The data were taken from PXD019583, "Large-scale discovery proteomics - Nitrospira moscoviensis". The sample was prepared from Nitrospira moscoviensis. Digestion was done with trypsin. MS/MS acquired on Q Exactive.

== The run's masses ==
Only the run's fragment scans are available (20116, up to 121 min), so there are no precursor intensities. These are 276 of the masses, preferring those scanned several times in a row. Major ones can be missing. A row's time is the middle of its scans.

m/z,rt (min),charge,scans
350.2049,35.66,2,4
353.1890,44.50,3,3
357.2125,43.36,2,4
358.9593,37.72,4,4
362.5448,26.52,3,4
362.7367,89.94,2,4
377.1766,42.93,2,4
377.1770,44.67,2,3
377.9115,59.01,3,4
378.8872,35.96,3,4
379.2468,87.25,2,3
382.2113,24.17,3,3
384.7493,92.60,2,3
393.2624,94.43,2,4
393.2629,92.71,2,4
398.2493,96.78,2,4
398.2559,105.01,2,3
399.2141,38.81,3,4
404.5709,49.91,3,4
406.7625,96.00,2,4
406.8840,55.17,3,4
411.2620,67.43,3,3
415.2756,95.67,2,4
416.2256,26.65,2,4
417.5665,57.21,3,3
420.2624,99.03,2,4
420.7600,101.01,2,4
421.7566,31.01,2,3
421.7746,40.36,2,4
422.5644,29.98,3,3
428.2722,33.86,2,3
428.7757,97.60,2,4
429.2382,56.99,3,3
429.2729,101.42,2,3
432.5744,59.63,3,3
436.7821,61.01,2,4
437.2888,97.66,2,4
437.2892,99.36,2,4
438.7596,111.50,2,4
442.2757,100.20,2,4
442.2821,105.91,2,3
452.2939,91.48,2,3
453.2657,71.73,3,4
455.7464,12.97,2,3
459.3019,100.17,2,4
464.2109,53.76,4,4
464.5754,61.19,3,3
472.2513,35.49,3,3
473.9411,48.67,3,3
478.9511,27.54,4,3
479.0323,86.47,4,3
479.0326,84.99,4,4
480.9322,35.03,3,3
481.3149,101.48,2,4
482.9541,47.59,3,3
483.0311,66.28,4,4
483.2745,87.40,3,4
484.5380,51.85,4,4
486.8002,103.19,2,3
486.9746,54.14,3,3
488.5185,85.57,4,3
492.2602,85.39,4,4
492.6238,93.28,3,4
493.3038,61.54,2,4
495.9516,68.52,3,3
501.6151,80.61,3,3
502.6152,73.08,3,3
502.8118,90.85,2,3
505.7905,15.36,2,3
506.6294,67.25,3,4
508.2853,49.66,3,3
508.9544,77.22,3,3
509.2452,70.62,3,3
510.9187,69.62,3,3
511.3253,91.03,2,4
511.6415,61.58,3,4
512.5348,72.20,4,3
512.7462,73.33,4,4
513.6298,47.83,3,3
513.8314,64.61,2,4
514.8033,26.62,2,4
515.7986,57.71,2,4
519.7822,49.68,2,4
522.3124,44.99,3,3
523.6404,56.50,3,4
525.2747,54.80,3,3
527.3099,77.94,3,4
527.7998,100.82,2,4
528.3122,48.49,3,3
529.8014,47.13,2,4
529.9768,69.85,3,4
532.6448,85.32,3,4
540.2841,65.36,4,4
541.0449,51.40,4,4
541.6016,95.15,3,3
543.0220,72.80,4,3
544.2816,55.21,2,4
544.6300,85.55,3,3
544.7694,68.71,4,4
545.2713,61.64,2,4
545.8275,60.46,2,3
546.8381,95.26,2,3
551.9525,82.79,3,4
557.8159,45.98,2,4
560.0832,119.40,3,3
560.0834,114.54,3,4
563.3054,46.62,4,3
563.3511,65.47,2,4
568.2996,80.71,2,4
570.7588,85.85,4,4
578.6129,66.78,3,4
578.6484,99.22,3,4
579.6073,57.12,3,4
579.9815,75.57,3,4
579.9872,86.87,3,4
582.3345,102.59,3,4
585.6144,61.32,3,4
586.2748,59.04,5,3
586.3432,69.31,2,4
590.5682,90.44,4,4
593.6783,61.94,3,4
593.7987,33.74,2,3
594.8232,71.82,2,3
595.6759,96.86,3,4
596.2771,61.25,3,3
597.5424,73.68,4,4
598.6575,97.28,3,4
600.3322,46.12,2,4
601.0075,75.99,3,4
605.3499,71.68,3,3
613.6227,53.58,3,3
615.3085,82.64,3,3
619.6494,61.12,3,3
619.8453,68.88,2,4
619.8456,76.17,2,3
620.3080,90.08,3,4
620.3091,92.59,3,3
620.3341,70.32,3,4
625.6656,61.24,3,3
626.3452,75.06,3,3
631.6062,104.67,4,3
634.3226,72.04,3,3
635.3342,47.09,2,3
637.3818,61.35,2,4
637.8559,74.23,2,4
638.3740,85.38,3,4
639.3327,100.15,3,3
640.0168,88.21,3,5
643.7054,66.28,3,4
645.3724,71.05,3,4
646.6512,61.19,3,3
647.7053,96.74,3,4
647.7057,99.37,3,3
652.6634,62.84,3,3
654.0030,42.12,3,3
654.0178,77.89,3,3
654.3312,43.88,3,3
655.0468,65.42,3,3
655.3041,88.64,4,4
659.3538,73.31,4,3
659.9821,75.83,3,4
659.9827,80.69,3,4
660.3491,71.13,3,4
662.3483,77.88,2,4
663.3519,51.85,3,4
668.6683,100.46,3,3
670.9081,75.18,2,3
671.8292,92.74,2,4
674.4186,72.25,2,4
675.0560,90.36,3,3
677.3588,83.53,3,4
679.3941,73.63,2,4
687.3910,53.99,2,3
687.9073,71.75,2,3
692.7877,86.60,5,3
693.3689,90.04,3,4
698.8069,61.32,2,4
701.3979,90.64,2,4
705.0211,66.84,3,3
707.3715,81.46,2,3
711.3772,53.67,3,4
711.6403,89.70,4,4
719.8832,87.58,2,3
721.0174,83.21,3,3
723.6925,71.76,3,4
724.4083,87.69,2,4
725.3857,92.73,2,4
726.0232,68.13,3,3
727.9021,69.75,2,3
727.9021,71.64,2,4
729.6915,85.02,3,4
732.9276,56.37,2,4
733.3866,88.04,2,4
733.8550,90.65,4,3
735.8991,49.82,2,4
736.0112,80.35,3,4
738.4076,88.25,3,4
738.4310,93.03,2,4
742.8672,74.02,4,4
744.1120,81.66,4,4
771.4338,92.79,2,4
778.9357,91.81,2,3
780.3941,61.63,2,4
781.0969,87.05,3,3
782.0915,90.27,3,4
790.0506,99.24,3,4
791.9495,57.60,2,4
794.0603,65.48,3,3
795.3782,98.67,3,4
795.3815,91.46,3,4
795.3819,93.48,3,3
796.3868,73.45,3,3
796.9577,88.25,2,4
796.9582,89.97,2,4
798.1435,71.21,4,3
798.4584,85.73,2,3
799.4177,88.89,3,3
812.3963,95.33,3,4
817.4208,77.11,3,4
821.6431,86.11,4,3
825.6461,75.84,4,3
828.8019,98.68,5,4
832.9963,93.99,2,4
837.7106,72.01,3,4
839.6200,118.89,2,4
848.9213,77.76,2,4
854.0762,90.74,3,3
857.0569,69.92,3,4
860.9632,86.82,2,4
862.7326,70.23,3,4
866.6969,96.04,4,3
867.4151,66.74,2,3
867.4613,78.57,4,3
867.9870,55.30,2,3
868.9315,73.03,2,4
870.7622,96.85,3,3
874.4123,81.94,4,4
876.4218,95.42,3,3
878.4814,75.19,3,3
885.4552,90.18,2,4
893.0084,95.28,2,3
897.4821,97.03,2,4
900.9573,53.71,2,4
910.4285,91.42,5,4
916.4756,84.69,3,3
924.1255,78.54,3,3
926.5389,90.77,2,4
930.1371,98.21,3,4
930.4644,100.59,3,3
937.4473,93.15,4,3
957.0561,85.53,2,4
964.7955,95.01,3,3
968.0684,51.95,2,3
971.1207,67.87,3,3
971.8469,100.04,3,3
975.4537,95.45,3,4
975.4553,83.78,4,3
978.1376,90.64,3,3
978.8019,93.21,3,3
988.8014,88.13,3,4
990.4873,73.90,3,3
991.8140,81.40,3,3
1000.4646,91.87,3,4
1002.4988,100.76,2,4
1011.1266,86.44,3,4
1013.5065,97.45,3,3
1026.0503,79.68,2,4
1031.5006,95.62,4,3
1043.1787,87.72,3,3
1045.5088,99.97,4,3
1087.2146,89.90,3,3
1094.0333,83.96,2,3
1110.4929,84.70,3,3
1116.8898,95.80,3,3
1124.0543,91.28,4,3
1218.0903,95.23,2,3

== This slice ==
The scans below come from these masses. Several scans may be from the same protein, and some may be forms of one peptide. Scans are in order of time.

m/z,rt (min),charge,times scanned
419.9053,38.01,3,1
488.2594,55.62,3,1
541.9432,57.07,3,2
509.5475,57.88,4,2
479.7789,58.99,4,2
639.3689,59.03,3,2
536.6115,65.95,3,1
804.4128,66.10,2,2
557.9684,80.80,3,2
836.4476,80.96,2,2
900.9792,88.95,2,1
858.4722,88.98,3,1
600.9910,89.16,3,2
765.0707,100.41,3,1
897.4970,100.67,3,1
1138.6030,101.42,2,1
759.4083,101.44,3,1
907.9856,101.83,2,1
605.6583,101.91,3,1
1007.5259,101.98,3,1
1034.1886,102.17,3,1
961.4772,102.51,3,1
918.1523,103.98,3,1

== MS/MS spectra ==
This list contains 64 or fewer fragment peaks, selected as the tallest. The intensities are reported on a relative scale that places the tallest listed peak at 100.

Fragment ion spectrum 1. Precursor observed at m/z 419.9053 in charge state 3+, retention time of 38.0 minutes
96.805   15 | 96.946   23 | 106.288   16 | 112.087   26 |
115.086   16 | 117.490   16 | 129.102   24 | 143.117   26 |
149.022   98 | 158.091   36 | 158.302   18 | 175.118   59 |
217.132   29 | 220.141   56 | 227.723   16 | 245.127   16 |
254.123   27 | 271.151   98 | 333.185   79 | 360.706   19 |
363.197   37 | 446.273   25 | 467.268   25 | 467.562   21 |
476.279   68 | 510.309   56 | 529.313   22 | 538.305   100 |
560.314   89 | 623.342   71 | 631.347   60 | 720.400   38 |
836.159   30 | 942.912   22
Suggested sequence: RNPVAPFITSR
Probability correct: 99%
From: DNA topoisomerase 1 (topA, A0A0K2G8P4)
Fragment ions:
112.087 imm. R-NH3
158.091 y1-NH3
175.118 y1
245.127 y2-NH3
254.123 b2-NH3
271.151 b2
360.706 y6++
363.197 y3
467.268 b4
476.279 y4
510.309 a5
538.305 b5
623.342 y5
720.400 y6

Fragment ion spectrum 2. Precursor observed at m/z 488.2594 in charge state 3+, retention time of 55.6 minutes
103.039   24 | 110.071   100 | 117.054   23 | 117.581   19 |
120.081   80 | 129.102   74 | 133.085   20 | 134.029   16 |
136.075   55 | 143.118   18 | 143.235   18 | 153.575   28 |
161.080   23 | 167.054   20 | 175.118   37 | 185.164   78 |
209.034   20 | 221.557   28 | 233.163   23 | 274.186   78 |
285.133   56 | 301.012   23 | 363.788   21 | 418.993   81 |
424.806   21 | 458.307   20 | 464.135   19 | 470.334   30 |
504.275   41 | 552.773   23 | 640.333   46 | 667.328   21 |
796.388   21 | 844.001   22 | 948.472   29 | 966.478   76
Suggested sequence: IVFHGLEYTEVR
Probability correct: 99%
From: Polyribonucleotide nucleotidyltransferase (pnp, A0A0K2GJQ2)
Fragment ions:
110.071 imm. H
120.081 imm. F
136.075 imm. Y
175.118 y1
185.164 a2
274.186 y2
285.133 internal-FH
504.275 y4
667.328 y5
796.388 y6
948.472 y8-H2O
966.478 y8

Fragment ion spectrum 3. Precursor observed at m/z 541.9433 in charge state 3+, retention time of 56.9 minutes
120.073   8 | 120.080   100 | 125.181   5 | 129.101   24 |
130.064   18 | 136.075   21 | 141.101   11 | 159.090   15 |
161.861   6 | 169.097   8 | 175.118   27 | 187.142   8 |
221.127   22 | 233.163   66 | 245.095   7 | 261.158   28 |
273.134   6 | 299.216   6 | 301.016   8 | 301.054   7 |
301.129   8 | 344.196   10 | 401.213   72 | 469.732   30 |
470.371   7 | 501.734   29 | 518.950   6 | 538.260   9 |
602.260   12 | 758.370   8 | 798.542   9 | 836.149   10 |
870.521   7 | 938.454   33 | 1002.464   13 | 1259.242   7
Suggested sequence: LFLTFPM[+15.9949]NKDPER
Probability correct: 90%
From: Precorrin-2 C(20)-methyltransferase (cobI, A0A0K2GAM2)
Fragment ions:
120.080 imm. F
175.118 y1
233.163 a2
245.095 internal-PM[+15.9949]
261.158 b2
401.213 y3
469.732 y8-CH4SO++
501.734 y8++
602.260 internal-PM[+15.9949]NKD
758.370 y6
1002.464 y8

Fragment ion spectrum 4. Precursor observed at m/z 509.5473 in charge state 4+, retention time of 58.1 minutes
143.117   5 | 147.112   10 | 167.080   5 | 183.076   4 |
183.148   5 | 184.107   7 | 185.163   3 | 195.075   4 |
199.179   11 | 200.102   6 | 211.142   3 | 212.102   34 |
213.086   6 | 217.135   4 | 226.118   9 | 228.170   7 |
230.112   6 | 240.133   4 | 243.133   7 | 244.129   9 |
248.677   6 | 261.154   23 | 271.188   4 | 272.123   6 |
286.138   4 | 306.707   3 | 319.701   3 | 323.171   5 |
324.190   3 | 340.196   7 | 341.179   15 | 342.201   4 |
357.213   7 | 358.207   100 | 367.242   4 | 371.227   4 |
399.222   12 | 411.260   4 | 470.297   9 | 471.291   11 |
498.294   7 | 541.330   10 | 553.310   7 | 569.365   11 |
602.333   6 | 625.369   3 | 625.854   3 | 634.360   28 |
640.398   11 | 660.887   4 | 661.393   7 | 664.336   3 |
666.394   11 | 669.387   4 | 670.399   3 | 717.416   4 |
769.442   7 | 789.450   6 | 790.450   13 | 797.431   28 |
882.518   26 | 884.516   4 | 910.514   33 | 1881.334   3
Suggested sequence: VKELVAQPIRDAIMIPNK
Probability correct: 99%
From: Polyribonucleotide nucleotidyltransferase (pnp, A0A0K2GJQ2)
Fragment ions:
147.112 y1
184.107 internal-PN-CO
200.102 internal-AQ
211.142 b2-NH3
212.102 internal-PN
226.118 internal-QP
228.170 b2
243.133 internal-EL
244.129 y2-NH3
261.154 y2
324.190 internal-ELV-H2O
340.196 y3-H2O
341.179 y3-NH3
342.201 internal-ELV
357.213 b3
358.207 y3
367.242 internal-PIR
371.227 internal-KEL
470.297 b4
471.291 y4
553.310 internal-PIRDA
569.365 b5
602.333 y5
625.369 b11++
625.854 y11-NH3++
634.360 y11++
640.398 b6
660.887 b12++
666.394 internal-PIRDAI
717.416 b13++

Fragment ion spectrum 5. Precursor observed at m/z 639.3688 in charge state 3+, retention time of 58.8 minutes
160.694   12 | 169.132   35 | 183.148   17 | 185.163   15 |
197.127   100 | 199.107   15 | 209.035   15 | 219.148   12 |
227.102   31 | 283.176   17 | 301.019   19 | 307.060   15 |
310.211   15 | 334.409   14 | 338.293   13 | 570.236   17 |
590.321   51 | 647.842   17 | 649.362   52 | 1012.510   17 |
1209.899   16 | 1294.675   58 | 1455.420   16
Suggested sequence: ALKPVIPGKESFPYTLR
Probability correct: 60%
Lower-ranked matches: none of these, 40%
From: Polyribonucleotide nucleotidyltransferase (pnp, A0A0K2GJQ2), if the peptide is right
Fragment ions:
197.127 b4-NH3++
283.176 internal-PGK
310.211 internal-PVI
590.321 y10-H2O++
647.842 y11++
649.362 y5
1012.510 y8
1294.675 y11

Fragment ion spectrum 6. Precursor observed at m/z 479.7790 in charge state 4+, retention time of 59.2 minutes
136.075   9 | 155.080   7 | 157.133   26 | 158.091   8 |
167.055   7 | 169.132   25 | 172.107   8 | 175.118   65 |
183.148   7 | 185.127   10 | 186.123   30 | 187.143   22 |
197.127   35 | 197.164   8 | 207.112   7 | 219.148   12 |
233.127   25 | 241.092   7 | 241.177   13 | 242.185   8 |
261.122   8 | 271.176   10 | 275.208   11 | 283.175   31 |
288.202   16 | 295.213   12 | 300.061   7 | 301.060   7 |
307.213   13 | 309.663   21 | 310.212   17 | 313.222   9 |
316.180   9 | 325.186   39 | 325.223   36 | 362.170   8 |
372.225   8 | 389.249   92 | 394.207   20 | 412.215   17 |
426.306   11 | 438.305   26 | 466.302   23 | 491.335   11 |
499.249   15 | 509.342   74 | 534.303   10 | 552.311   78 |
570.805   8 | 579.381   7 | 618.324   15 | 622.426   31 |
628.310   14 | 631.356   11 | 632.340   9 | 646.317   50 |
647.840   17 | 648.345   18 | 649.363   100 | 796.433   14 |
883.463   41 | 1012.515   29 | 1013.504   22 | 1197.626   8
Suggested sequence: ALKPVIPGKESFPYTLR
Probability correct: 99%
From: Polyribonucleotide nucleotidyltransferase (pnp, A0A0K2GJQ2)
Fragment ions:
136.075 imm. Y
155.080 internal-PG
157.133 a2
158.091 y1-NH3
175.118 y1
185.127 b2
186.123 y3-H2O++
197.127 b4-NH3++
233.127 internal-PY-CO
242.185 internal-LK
261.122 internal-PY
271.176 y2-NH3
283.175 internal-PGK
288.202 y2
295.213 b3-H2O
310.212 internal-PVI
313.222 b3
316.180 y5-H2O++
325.186 y5++
325.223 internal-KPV
362.170 internal-PYT
372.225 y3-NH3
389.249 y3
412.215 internal-PGKE
438.305 internal-LKPV
491.335 b5-H2O
499.249 internal-PGKES
509.342 b5
534.303 y4-H2O
552.311 y4
570.805 y9++
622.426 b6
631.356 y5-H2O
632.340 y5-NH3
646.317 internal-PGKESF
647.840 y11++
648.345 y11++ isotope
649.363 y5
796.433 y6
883.463 y7
1012.515 y8
1197.626 y10

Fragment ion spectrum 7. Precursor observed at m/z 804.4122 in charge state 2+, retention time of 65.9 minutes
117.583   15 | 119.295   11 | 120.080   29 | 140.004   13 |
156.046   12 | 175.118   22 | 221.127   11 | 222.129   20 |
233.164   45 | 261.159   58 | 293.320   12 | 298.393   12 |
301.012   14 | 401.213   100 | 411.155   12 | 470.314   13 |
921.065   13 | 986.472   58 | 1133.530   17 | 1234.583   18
Relative to scan 3, this peptide measures about 16.00 Da lighter. Recurring here: that scan's b2, y1 and y3. Shifted by that mass: scan 3's y8 to 986.472.
Suggested sequence: LFLTFPMNKDPER
Probability correct: 99%
From: Precorrin-2 C(20)-methyltransferase (cobI, A0A0K2GAM2)
Fragment ions:
120.080 imm. F
175.118 y1
233.164 a2
261.159 b2
401.213 y3
986.472 y8
1133.530 y9
1234.583 y10

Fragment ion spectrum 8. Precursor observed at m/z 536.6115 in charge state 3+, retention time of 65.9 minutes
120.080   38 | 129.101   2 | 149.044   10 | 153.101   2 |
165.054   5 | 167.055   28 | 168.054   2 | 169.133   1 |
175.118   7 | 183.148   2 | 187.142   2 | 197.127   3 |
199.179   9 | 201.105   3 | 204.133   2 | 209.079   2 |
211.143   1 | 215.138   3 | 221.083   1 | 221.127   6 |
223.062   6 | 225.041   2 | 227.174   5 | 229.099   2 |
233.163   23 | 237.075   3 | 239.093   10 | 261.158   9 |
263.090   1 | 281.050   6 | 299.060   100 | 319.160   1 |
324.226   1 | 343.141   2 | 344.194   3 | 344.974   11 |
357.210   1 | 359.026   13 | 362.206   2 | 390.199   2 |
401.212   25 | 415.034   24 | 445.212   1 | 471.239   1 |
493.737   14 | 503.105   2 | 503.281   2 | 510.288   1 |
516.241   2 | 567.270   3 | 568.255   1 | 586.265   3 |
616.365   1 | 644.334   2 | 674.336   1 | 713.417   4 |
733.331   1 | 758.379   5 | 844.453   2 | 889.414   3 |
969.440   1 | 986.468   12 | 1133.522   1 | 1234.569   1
Same neutral mass as scan 7, at another charge and at about the same time. Recurring here: that scan's b2, y1, y3 and y8.
Suggested sequence: LFLTFPMNKDPER
Probability correct: 98%
From: Precorrin-2 C(20)-methyltransferase (cobI, A0A0K2GAM2)
Fragment ions:
120.080 imm. F
175.118 y1
233.163 a2
261.158 b2
343.141 internal-PMN
344.194 internal-FLT-H2O
362.206 internal-FLT
401.212 y3
445.212 y7++
471.239 internal-PMNK
493.737 y8++
516.241 y4
567.270 y9++
586.265 internal-PMNKD
644.334 y5
674.336 y11++
758.379 y6
889.414 y7
969.440 y8-NH3
986.468 y8
Another precursor seems to contribute: LIMPLLADGK/2 at m/z 535.82, with y2 204.133, b2 227.174, y3 319.160, y4 390.199, y5 503.281, y6 616.365, y7 713.417, y8 844.453

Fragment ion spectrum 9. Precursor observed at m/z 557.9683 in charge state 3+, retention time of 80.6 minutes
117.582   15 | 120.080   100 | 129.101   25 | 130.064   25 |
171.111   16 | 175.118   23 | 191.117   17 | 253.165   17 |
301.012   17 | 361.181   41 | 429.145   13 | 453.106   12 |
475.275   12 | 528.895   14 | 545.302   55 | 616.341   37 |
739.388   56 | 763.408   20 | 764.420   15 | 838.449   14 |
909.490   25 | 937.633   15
Suggested sequence: LRPAWDVAFAAIGER
Probability correct: 99%
From: Precorrin-2 C(20)-methyltransferase (cobI, A0A0K2GAM2)
Fragment ions:
120.080 imm. F
171.111 internal-VA
175.118 y1
253.165 b2-NH3
361.181 y3
545.302 y5
616.341 y6
739.388 b6
763.408 y7
838.449 b7
909.490 b8

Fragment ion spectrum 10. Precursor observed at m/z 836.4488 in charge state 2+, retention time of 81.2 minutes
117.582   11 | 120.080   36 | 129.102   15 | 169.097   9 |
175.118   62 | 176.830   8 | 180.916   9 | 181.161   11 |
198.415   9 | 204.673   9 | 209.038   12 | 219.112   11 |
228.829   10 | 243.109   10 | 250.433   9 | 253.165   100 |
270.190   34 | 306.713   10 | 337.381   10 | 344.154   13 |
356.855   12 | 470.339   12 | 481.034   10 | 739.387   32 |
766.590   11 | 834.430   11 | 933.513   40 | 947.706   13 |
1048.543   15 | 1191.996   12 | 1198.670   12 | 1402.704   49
Suggested sequence: LRPAWDVAFAAIGER
Probability correct: 90%
From: Precorrin-2 C(20)-methyltransferase (cobI, A0A0K2GAM2)
Fragment ions:
120.080 imm. F
169.097 internal-PA
175.118 y1
219.112 internal-AF
253.165 b2-NH3
270.190 b2
344.154 y3-NH3
739.387 b6
933.513 y9
1048.543 y10
1402.704 y13

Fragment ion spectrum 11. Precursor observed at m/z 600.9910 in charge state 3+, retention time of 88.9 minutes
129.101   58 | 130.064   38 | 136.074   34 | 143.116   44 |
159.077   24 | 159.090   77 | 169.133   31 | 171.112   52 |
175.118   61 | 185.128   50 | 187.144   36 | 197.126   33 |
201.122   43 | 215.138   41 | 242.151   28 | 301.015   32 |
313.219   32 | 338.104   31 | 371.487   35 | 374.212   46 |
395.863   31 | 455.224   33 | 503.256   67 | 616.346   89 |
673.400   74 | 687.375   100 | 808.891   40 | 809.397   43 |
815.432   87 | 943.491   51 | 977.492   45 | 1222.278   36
Suggested sequence: IGGITTALMQQALEQAR
Probability correct: 99%
From: Polyribonucleotide nucleotidyltransferase (pnp, A0A0K2GJQ2)
Fragment ions:
143.116 a2
171.112 b2
175.118 y1
374.212 y3
503.256 y4
616.346 y5
687.375 y6
815.432 y7
943.491 y8

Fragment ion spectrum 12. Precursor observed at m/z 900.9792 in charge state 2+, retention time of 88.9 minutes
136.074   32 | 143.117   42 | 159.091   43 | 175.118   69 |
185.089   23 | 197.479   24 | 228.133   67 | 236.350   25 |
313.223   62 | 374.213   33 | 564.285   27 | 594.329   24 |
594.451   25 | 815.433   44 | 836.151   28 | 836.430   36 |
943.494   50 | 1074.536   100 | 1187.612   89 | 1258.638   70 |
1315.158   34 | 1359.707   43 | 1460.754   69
The same neutral mass as scan 11, in a different charge state and at about the same time. The peaks in common include scan 11's y1, y3, y7 and y8.
Suggested sequence: IGGITTALMQQALEQAR
Probability correct: 99%
From: Polyribonucleotide nucleotidyltransferase (pnp, A0A0K2GJQ2)
Fragment ions:
143.117 a2
175.118 y1
228.133 b3
374.213 y3
815.433 y7
943.494 y8
1074.536 y9
1187.612 y10
1258.638 y11
1359.707 y12
1460.754 y13

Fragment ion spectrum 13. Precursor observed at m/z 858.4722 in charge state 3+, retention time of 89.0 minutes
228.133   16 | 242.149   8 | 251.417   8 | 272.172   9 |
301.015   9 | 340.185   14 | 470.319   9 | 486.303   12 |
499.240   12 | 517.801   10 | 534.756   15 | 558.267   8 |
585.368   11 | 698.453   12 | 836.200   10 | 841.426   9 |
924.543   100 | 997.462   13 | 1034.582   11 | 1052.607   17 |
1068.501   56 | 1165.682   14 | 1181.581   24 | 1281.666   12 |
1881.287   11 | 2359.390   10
Suggested sequence: VAYSHPNVEAIVQLQPELVLTPR
Probability correct: 99%
From: Putative Vitamin B12 import system, periplasmic binding protein BtuF (NITMOv2_1827, A0A0K2GCB6)
Fragment ions:
228.133 internal-VQ
242.149 internal-QL
272.172 y2
340.185 internal-PEL
486.303 y4
499.240 b9++
517.801 y9-H2O++
534.756 b10++
558.267 b5
585.368 y5
698.453 y6
924.543 y8
997.462 b9
1034.582 y9-H2O
1052.607 y9
1068.501 b10
1165.682 y10
1181.581 b11

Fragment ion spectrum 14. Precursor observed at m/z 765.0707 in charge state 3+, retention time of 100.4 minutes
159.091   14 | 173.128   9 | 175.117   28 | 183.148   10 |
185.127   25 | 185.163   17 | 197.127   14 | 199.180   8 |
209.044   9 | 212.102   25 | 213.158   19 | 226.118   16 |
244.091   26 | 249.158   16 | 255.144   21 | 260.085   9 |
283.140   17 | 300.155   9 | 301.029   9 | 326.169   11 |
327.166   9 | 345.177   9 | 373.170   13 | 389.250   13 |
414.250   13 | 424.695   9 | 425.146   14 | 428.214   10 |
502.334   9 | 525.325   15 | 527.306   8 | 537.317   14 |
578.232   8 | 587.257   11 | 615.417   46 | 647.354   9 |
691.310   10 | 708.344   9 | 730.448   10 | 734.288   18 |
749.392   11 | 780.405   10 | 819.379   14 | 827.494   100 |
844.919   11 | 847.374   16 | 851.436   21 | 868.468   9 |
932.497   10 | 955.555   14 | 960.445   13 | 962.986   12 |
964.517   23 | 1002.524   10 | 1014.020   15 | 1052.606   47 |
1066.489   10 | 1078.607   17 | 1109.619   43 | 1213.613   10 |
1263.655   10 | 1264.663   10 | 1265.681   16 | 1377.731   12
Suggested sequence: M[+15.9949]NYGILYGVGVGPGAPDLITLR with an M+1 precursor
Probability correct: 99%
From: Precorrin-2 C(20)-methyltransferase (cobI, A0A0K2GAM2)
Fragment ions:
175.117 y1
212.102 internal-GPG
226.118 internal-PGA
283.140 internal-GPGA
326.169 internal-PDL
389.250 y3
414.250 y7++
425.146 b3
502.334 y4
578.232 b5-NH3
615.417 y5
691.310 b6-NH3
708.344 b6
730.448 y6
827.494 y7
955.555 y9
1052.606 y10
1066.489 b10-H2O
1109.619 y11

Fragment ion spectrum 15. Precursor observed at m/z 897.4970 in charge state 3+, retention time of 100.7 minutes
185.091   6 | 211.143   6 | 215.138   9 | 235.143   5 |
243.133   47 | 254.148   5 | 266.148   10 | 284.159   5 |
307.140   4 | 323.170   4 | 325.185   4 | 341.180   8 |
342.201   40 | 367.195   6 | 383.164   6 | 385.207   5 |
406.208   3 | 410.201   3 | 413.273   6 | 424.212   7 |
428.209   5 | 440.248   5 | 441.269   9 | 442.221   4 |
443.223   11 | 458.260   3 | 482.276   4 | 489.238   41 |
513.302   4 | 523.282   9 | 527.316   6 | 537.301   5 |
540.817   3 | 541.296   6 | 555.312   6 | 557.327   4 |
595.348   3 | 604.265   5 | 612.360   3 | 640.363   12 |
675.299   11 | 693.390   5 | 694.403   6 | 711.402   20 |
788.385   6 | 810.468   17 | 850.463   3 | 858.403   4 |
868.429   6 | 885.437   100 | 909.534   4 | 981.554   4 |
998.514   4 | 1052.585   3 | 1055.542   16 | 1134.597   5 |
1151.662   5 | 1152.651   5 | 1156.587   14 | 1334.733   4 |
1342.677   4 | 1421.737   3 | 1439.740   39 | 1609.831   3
Suggested sequence: IEVVPGVSSIVAVPSVTGIPLADGQER with an M+1 precursor
Probability correct: 99%
From: Precorrin-2 C(20)-methyltransferase (cobI, A0A0K2GAM2)
Fragment ions:
185.091 internal-PS
211.143 internal-IP
215.138 a2
243.133 b2
254.148 internal-VPG
266.148 internal-VPS-H2O
284.159 internal-VPS
341.180 internal-PGVS
342.201 b3
385.207 internal-PSVT
413.273 a4
428.209 internal-PGVSS
441.269 b4
443.223 y8++
489.238 y4
541.296 internal-PGVSSI
555.312 internal-PSVTGI
595.348 b6
604.265 y5
675.299 y6
694.403 b7
788.385 y7
850.463 b9-H2O
885.437 y8
981.554 b10
998.514 y9
1055.542 y10
1151.662 b12
1156.587 y11
1342.677 y13
1421.737 y14-H2O
1439.740 y14
1609.831 y16

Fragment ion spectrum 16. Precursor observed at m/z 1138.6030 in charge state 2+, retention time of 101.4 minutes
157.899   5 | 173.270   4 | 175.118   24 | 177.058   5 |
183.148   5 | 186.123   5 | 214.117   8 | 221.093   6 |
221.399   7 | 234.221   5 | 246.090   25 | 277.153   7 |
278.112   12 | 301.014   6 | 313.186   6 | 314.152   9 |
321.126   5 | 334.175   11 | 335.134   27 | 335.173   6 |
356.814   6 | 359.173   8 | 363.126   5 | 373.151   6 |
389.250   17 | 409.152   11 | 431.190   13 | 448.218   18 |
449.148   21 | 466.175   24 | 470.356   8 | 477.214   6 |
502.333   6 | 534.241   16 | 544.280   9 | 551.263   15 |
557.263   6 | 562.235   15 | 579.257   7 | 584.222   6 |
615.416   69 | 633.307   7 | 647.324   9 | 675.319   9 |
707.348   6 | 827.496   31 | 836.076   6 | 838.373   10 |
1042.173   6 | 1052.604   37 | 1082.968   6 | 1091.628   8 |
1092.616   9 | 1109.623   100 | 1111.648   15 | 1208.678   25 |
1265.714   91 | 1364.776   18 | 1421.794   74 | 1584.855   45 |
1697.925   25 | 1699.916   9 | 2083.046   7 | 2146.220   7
Suggested sequence: MNYGILYGVGVGPGAPDLITLR
Probability correct: 98%
From: Precorrin-2 C(20)-methyltransferase (cobI, A0A0K2GAM2)
Fragment ions:
175.118 y1
214.117 internal-GVG
221.093 internal-YG
246.090 b2
277.153 internal-LY
278.112 internal-NY
313.186 internal-GVGV
334.175 internal-YGI
335.134 internal-NYG
389.250 y3
409.152 b3
448.218 internal-NYGI
449.148 b4-NH3
466.175 b4
502.333 y4
551.263 a5
562.235 b5-NH3
579.257 b5
615.416 y5
675.319 b6-NH3
827.496 y7
838.373 b7-NH3
1052.604 y10
1091.628 y11-H2O
1109.623 y11
1208.678 y12
1265.714 y13
1364.776 y14
1421.794 y15
1584.855 y16

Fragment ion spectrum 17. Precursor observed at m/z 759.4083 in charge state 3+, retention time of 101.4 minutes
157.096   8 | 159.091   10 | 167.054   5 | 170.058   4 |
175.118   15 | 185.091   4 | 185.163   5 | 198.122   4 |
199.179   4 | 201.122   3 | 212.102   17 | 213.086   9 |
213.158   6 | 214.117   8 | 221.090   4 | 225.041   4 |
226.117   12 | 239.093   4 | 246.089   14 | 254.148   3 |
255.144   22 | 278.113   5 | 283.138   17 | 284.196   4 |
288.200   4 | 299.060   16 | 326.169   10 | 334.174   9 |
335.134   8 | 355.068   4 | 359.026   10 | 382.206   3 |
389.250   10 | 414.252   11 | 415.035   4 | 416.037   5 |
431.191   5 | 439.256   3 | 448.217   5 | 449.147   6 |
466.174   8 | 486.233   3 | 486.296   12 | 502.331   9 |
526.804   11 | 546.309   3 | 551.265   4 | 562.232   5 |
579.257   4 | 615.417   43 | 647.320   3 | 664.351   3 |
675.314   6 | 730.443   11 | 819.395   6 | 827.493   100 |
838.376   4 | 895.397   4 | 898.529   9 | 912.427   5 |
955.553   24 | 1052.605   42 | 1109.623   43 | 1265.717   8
The same neutral mass as scan 16, in a different charge state and at about the same time. Shared peaks include scan 16's y1, y3, y4, y5, y7, y10, y11 and y13.
Suggested sequence: MNYGILYGVGVGPGAPDLITLR
Probability correct: 98%
From: Precorrin-2 C(20)-methyltransferase (cobI, A0A0K2GAM2)
Fragment ions:
157.096 internal-GV
175.118 y1
185.091 internal-PD-CO
212.102 internal-GPG
213.086 internal-PD
214.117 internal-GVG
221.090 internal-YG
226.117 internal-PGA
246.089 b2
254.148 internal-VGP
278.113 internal-NY
283.138 internal-GPGA
284.196 internal-GIL
288.200 y2
326.169 internal-PDL
334.174 internal-YGI
335.134 internal-NYG
389.250 y3
414.252 y7++
439.256 internal-PDLI
448.217 internal-NYGI
449.147 b4-NH3
466.174 b4
502.331 y4
526.804 y10++
546.309 y11-H2O++
551.265 a5
562.232 b5-NH3
579.257 b5
615.417 y5
675.314 b6-NH3
730.443 y6
827.493 y7
838.376 b7-NH3
895.397 b8-NH3
898.529 y8
912.427 b8
955.553 y9
1052.605 y10
1109.623 y11
1265.717 y13

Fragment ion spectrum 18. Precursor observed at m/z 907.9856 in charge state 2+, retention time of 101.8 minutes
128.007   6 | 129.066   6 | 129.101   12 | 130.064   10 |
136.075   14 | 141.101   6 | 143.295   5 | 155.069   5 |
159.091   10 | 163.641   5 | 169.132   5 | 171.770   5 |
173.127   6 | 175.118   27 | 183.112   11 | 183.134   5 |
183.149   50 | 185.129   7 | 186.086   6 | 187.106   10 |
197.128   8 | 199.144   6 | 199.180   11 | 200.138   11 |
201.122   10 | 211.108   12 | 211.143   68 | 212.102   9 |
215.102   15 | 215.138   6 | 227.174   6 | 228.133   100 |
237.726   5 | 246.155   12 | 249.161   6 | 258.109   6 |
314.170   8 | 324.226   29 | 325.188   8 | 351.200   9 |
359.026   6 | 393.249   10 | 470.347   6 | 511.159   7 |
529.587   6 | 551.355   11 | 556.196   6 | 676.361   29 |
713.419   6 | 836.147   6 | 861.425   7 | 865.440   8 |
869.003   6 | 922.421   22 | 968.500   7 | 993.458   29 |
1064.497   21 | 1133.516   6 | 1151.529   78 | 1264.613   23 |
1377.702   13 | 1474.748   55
Suggested sequence: INIPLISAAMDTVTEAR
Probability correct: 99%
From: Inosine-5'-monophosphate dehydrogenase (guaB, A0A0K2G9X3)
Fragment ions:
173.127 internal-IS-CO
175.118 y1
183.112 internal-IS-H2O
183.149 internal-IP-CO
199.180 internal-LI-CO
200.138 a2
201.122 internal-IS
211.108 b2-NH3
211.143 internal-IP
227.174 internal-LI
228.133 b2
246.155 y2
324.226 internal-IPL
551.355 b5
676.361 y6
922.421 y8
993.458 y9
1064.497 y10
1133.516 y11-H2O
1151.529 y11
1264.613 y12
1377.702 y13
1474.748 y14

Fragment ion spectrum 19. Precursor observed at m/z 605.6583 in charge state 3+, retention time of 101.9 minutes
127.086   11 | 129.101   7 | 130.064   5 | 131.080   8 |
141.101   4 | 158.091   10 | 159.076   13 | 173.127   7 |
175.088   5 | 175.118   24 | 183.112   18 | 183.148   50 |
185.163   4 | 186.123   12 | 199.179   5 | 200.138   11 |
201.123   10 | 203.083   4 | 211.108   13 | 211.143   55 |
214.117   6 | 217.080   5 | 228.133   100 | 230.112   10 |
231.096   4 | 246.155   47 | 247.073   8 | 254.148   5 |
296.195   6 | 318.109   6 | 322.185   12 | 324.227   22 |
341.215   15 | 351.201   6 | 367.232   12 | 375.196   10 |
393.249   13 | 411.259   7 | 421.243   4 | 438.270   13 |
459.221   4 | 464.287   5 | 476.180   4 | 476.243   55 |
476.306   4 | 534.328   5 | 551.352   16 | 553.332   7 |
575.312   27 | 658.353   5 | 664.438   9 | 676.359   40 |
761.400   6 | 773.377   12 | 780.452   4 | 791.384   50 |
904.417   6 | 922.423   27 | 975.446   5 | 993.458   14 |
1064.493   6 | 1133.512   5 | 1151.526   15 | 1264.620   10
The same neutral mass as scan 18, in a different charge state and at about the same time. Recurring here: scan 18's y1, y2, y6, y8, y9, y10, y11 and y12.
Suggested sequence: INIPLISAAMDTVTEAR
Probability correct: 99%
From: Inosine-5'-monophosphate dehydrogenase (guaB, A0A0K2G9X3)
Fragment ions:
131.080 internal-SA-CO
158.091 y1-NH3
159.076 internal-SA
173.127 internal-IS-CO
175.088 internal-AM-CO
175.118 y1
183.112 internal-IS-H2O
183.148 internal-IP-CO
200.138 a2
201.123 internal-IS
203.083 internal-AM
211.108 b2-NH3
211.143 internal-IP
217.080 internal-DT
228.133 b2
230.112 y4-NH3++
231.096 internal-TE
246.155 y2
247.073 internal-MD
318.109 internal-AMD
324.227 internal-IPL
341.215 b3
375.196 y3
411.259 internal-PLIS
421.243 b4-NH3
438.270 b4
459.221 y4-NH3
476.243 y4
534.328 b5-NH3
551.352 b5
553.332 internal-PLISAA
575.312 y5
658.353 y6-H2O
664.438 b6
676.359 y6
773.377 y7-H2O
791.384 y7
904.417 y8-H2O
922.423 y8
975.446 y9-H2O
993.458 y9
1064.493 y10
1133.512 y11-H2O
1151.526 y11
1264.620 y12

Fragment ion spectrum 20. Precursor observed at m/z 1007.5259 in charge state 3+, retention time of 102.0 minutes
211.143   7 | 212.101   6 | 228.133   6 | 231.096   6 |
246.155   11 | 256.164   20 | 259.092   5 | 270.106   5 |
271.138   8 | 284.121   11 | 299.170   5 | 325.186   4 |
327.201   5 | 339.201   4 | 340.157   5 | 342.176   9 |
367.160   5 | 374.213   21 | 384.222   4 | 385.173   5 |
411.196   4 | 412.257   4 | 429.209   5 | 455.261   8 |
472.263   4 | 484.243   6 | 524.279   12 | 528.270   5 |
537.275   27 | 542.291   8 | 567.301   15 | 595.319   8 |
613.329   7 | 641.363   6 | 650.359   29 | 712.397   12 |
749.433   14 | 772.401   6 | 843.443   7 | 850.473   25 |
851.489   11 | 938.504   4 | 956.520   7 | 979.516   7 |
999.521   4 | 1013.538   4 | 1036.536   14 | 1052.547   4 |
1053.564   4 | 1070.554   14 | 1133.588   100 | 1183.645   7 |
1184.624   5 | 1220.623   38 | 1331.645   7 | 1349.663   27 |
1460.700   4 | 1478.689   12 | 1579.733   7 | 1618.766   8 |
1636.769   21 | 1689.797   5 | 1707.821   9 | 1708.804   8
Suggested sequence: ALAAGASAVM[+15.9949]LGGLLAGTEESPGETVLYQAR with an M+1 precursor
Probability correct: 90%
From: Inosine-5'-monophosphate dehydrogenase (guaB, A0A0K2G9X3)
Fragment ions:
228.133 internal-LGG
231.096 internal-TE
246.155 y2
256.164 b3
259.092 internal-EE
271.138 internal-AAGA
284.121 internal-PGE
327.201 b4
374.213 y3
384.222 b5
455.261 b6
524.279 b7-H2O
537.275 y4
542.291 b7
567.301 y10++
595.319 b8-H2O
613.329 b8
650.359 y5
712.397 b9
749.433 y6
850.473 y7
979.516 y8
1036.536 y9
1133.588 y10
1220.623 y11
1331.645 y12-H2O
1349.663 y12
1460.700 y13-H2O
1618.766 y15-H2O
1636.769 y15
1689.797 y16-H2O
1707.821 y16

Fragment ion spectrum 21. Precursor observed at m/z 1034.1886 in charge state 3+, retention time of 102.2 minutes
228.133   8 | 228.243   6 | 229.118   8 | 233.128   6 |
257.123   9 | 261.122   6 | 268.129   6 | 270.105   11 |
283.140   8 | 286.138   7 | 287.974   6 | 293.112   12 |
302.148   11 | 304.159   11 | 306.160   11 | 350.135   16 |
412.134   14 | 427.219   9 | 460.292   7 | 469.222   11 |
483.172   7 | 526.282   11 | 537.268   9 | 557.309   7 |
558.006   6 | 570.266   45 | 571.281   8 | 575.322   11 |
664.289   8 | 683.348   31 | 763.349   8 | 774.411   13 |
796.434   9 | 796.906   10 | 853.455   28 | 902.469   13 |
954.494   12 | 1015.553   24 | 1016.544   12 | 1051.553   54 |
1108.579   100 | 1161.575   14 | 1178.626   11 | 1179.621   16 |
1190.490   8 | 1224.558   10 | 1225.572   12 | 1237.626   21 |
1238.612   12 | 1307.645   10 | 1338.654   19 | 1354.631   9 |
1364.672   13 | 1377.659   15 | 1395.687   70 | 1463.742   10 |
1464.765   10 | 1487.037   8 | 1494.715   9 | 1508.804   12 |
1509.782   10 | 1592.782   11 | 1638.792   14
Suggested sequence: KTMTLAQQLYEGVEIGTEGPTGLITYMR
Probability correct: 99%
From: DNA topoisomerase 1 (topA, A0A0K2G8P4)
Fragment ions:
229.118 internal-VE
257.123 internal-QQ
268.129 internal-EGV-H2O
286.138 internal-EGV
293.112 internal-YE
306.160 y2
350.135 internal-YEG
469.222 y3
526.282 y9++
557.309 b5-H2O
570.266 y4
575.322 b5
683.348 y5
774.411 b7
796.434 y6
796.906 b14++
853.455 y7
902.469 b8
954.494 y8
1015.553 b9
1051.553 y9
1108.579 y10
1161.575 b10-NH3
1178.626 b10
1179.621 b10 isotope
1237.626 y11
1307.645 b11
1338.654 y12
1364.672 b12
1377.659 y13-H2O
1395.687 y13
1463.742 b13
1592.782 b14

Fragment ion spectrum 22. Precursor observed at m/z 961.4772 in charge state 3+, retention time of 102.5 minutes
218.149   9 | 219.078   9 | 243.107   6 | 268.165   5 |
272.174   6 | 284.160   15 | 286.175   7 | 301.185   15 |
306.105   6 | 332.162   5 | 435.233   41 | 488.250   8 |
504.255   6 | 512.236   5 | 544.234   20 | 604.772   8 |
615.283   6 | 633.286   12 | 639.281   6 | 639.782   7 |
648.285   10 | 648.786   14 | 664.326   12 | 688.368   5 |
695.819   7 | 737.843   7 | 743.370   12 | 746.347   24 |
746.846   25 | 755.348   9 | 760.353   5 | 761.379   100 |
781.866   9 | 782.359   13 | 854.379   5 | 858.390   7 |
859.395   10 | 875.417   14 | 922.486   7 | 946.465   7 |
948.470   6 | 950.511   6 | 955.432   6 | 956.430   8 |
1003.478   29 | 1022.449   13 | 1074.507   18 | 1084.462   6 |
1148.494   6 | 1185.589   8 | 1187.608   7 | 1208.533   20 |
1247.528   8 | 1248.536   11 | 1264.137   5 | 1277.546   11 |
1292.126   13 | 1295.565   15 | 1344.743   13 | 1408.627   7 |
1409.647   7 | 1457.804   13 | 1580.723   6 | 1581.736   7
Suggested sequence: EAFRPEEYWSITALLAGANPPSFDAK with an M+2 precursor
Probability correct: 98%
From: DNA topoisomerase 1 (topA, A0A0K2G8P4)
Fragment ions:
218.149 y2
243.107 internal-GAN
268.165 internal-ITA-H2O
286.175 internal-ITA
488.250 internal-WSIT
504.255 b4
544.234 internal-PPSFD
604.772 b9++
639.281 b10-H2O++
639.782 b10-NH3++
648.285 b10++
648.786 b10++ isotope
664.326 y6
695.819 b11-H2O++
743.370 y7-H2O
746.347 b12-H2O++
746.846 b12-NH3++
755.348 b12++
761.379 y7
781.866 b13-H2O++
782.359 b13-NH3++
858.390 y8-NH3
859.395 b7
875.417 y8
946.465 y9
1003.478 y10
1022.449 b8
1074.507 y11
1187.608 y12
1208.533 b9
1277.546 b10-H2O
1295.565 b10
1408.627 b11
1580.723 b13
1581.736 b13 isotope

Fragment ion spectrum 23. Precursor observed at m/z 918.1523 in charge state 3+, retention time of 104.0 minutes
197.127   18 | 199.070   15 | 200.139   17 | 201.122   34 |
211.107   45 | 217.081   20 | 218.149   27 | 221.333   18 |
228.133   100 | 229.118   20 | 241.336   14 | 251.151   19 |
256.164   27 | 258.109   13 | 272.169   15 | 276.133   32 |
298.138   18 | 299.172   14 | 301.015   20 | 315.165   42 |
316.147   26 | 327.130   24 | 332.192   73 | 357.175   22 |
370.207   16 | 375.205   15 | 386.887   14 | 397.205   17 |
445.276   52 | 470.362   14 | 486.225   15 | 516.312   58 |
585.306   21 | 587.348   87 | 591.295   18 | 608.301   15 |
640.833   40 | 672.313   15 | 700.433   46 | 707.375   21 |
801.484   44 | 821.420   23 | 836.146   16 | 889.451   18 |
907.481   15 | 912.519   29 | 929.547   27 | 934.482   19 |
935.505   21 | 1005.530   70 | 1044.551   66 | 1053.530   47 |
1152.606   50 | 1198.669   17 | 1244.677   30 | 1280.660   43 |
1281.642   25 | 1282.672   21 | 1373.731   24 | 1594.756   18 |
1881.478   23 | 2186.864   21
Suggested sequence: VQEDLVHLAFQVESLDQTIAALNAK
Probability correct: 99%
From: Putative lactoylglutathione lyase (NITMOv2_0524, A0A0K2G7Q7)
Fragment ions:
199.070 internal-ES-H2O
200.139 a2
201.122 y2-NH3
211.107 b2-NH3
217.081 internal-ES
218.149 y2
228.133 b2
229.118 internal-DL
251.151 internal-HL
256.164 internal-IAA
258.109 internal-QE
276.133 internal-FQ
298.138 internal-VES-H2O
299.172 internal-ALN
315.165 y3-NH3
316.147 internal-VES
332.192 y3
357.175 b3
370.207 internal-AALN
375.205 internal-FQV
445.276 y4
516.312 y5
587.348 y6
640.833 b11++
700.433 y7
801.484 y8
821.420 b7
912.519 y9-NH3
929.547 y9
934.482 b8
1005.530 b9
1044.551 y10
1152.606 b10
1244.677 y12
1280.660 b11
1373.731 y13

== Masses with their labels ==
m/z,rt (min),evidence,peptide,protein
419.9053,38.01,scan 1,RNPVAPFITSR,topA
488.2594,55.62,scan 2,IVFHGLEYTEVR,pnp
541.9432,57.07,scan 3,LFLTFPM[+15.9949]NKDPER,cobI
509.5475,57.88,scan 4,VKELVAQPIRDAIMIPNK,pnp
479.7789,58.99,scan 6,ALKPVIPGKESFPYTLR,pnp
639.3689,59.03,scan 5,ALKPVIPGKESFPYTLR (uncertain),"pnp, if the peptide is right"
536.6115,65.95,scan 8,LFLTFPMNKDPER,cobI
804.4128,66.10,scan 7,LFLTFPMNKDPER,cobI
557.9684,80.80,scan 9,LRPAWDVAFAAIGER,cobI
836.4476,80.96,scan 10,LRPAWDVAFAAIGER,cobI
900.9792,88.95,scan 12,IGGITTALMQQALEQAR,pnp
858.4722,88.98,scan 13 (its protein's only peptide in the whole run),VAYSHPNVEAIVQLQPELVLTPR,"Putative Vitamin B12 import system, periplasmic binding protein BtuF (A0A0K2GCB6) (rests on one peptide)"
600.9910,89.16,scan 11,IGGITTALMQQALEQAR,pnp
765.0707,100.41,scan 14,M[+15.9949]NYGILYGVGVGPGAPDLITLR with an M+1 precursor,cobI
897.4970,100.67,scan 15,IEVVPGVSSIVAVPSVTGIPLADGQER with an M+1 precursor,cobI
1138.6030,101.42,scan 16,MNYGILYGVGVGPGAPDLITLR,cobI
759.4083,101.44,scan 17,MNYGILYGVGVGPGAPDLITLR,cobI
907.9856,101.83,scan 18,INIPLISAAMDTVTEAR,guaB
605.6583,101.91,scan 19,INIPLISAAMDTVTEAR,guaB
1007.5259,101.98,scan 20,ALAAGASAVM[+15.9949]LGGLLAGTEESPGETVLYQAR with an M+1 precursor,guaB
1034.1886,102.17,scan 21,KTMTLAQQLYEGVEIGTEGPTGLITYMR,topA
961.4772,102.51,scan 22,EAFRPEEYWSITALLAGANPPSFDAK with an M+2 precursor,topA
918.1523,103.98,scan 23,VQEDLVHLAFQVESLDQTIAALNAK,Putative lactoylglutathione lyase (A0A0K2G7Q7)

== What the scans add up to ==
- Scans 1, 21 and 22: 3 peptides of DNA topoisomerase 1 (topA, A0A0K2G8P4). These scans cover residues 189-214, 255-265 and 280-307 of its 780 residues.
- Scans 2, 4, 6, 11 and 12: 4 peptides of Polyribonucleotide nucleotidyltransferase (pnp, A0A0K2GJQ2). These scans cover residues 244-261, 293-304, 408-424 and 509-525 of its 705 residues. Scan 5 may belong here too.
- Scans 3, 7, 8, 9, 10, 14, 15, 16 and 17: 4 peptides of Precorrin-2 C(20)-methyltransferase (cobI, A0A0K2GAM2). These scans cover residues 1-22, 63-90 and 127-153 of its 260 residues.
- Scans 18, 19 and 20: 2 peptides of Inosine-5'-monophosphate dehydrogenase (guaB, A0A0K2G9X3). These scans cover residues 41-57 and 349-379 of its 488 residues.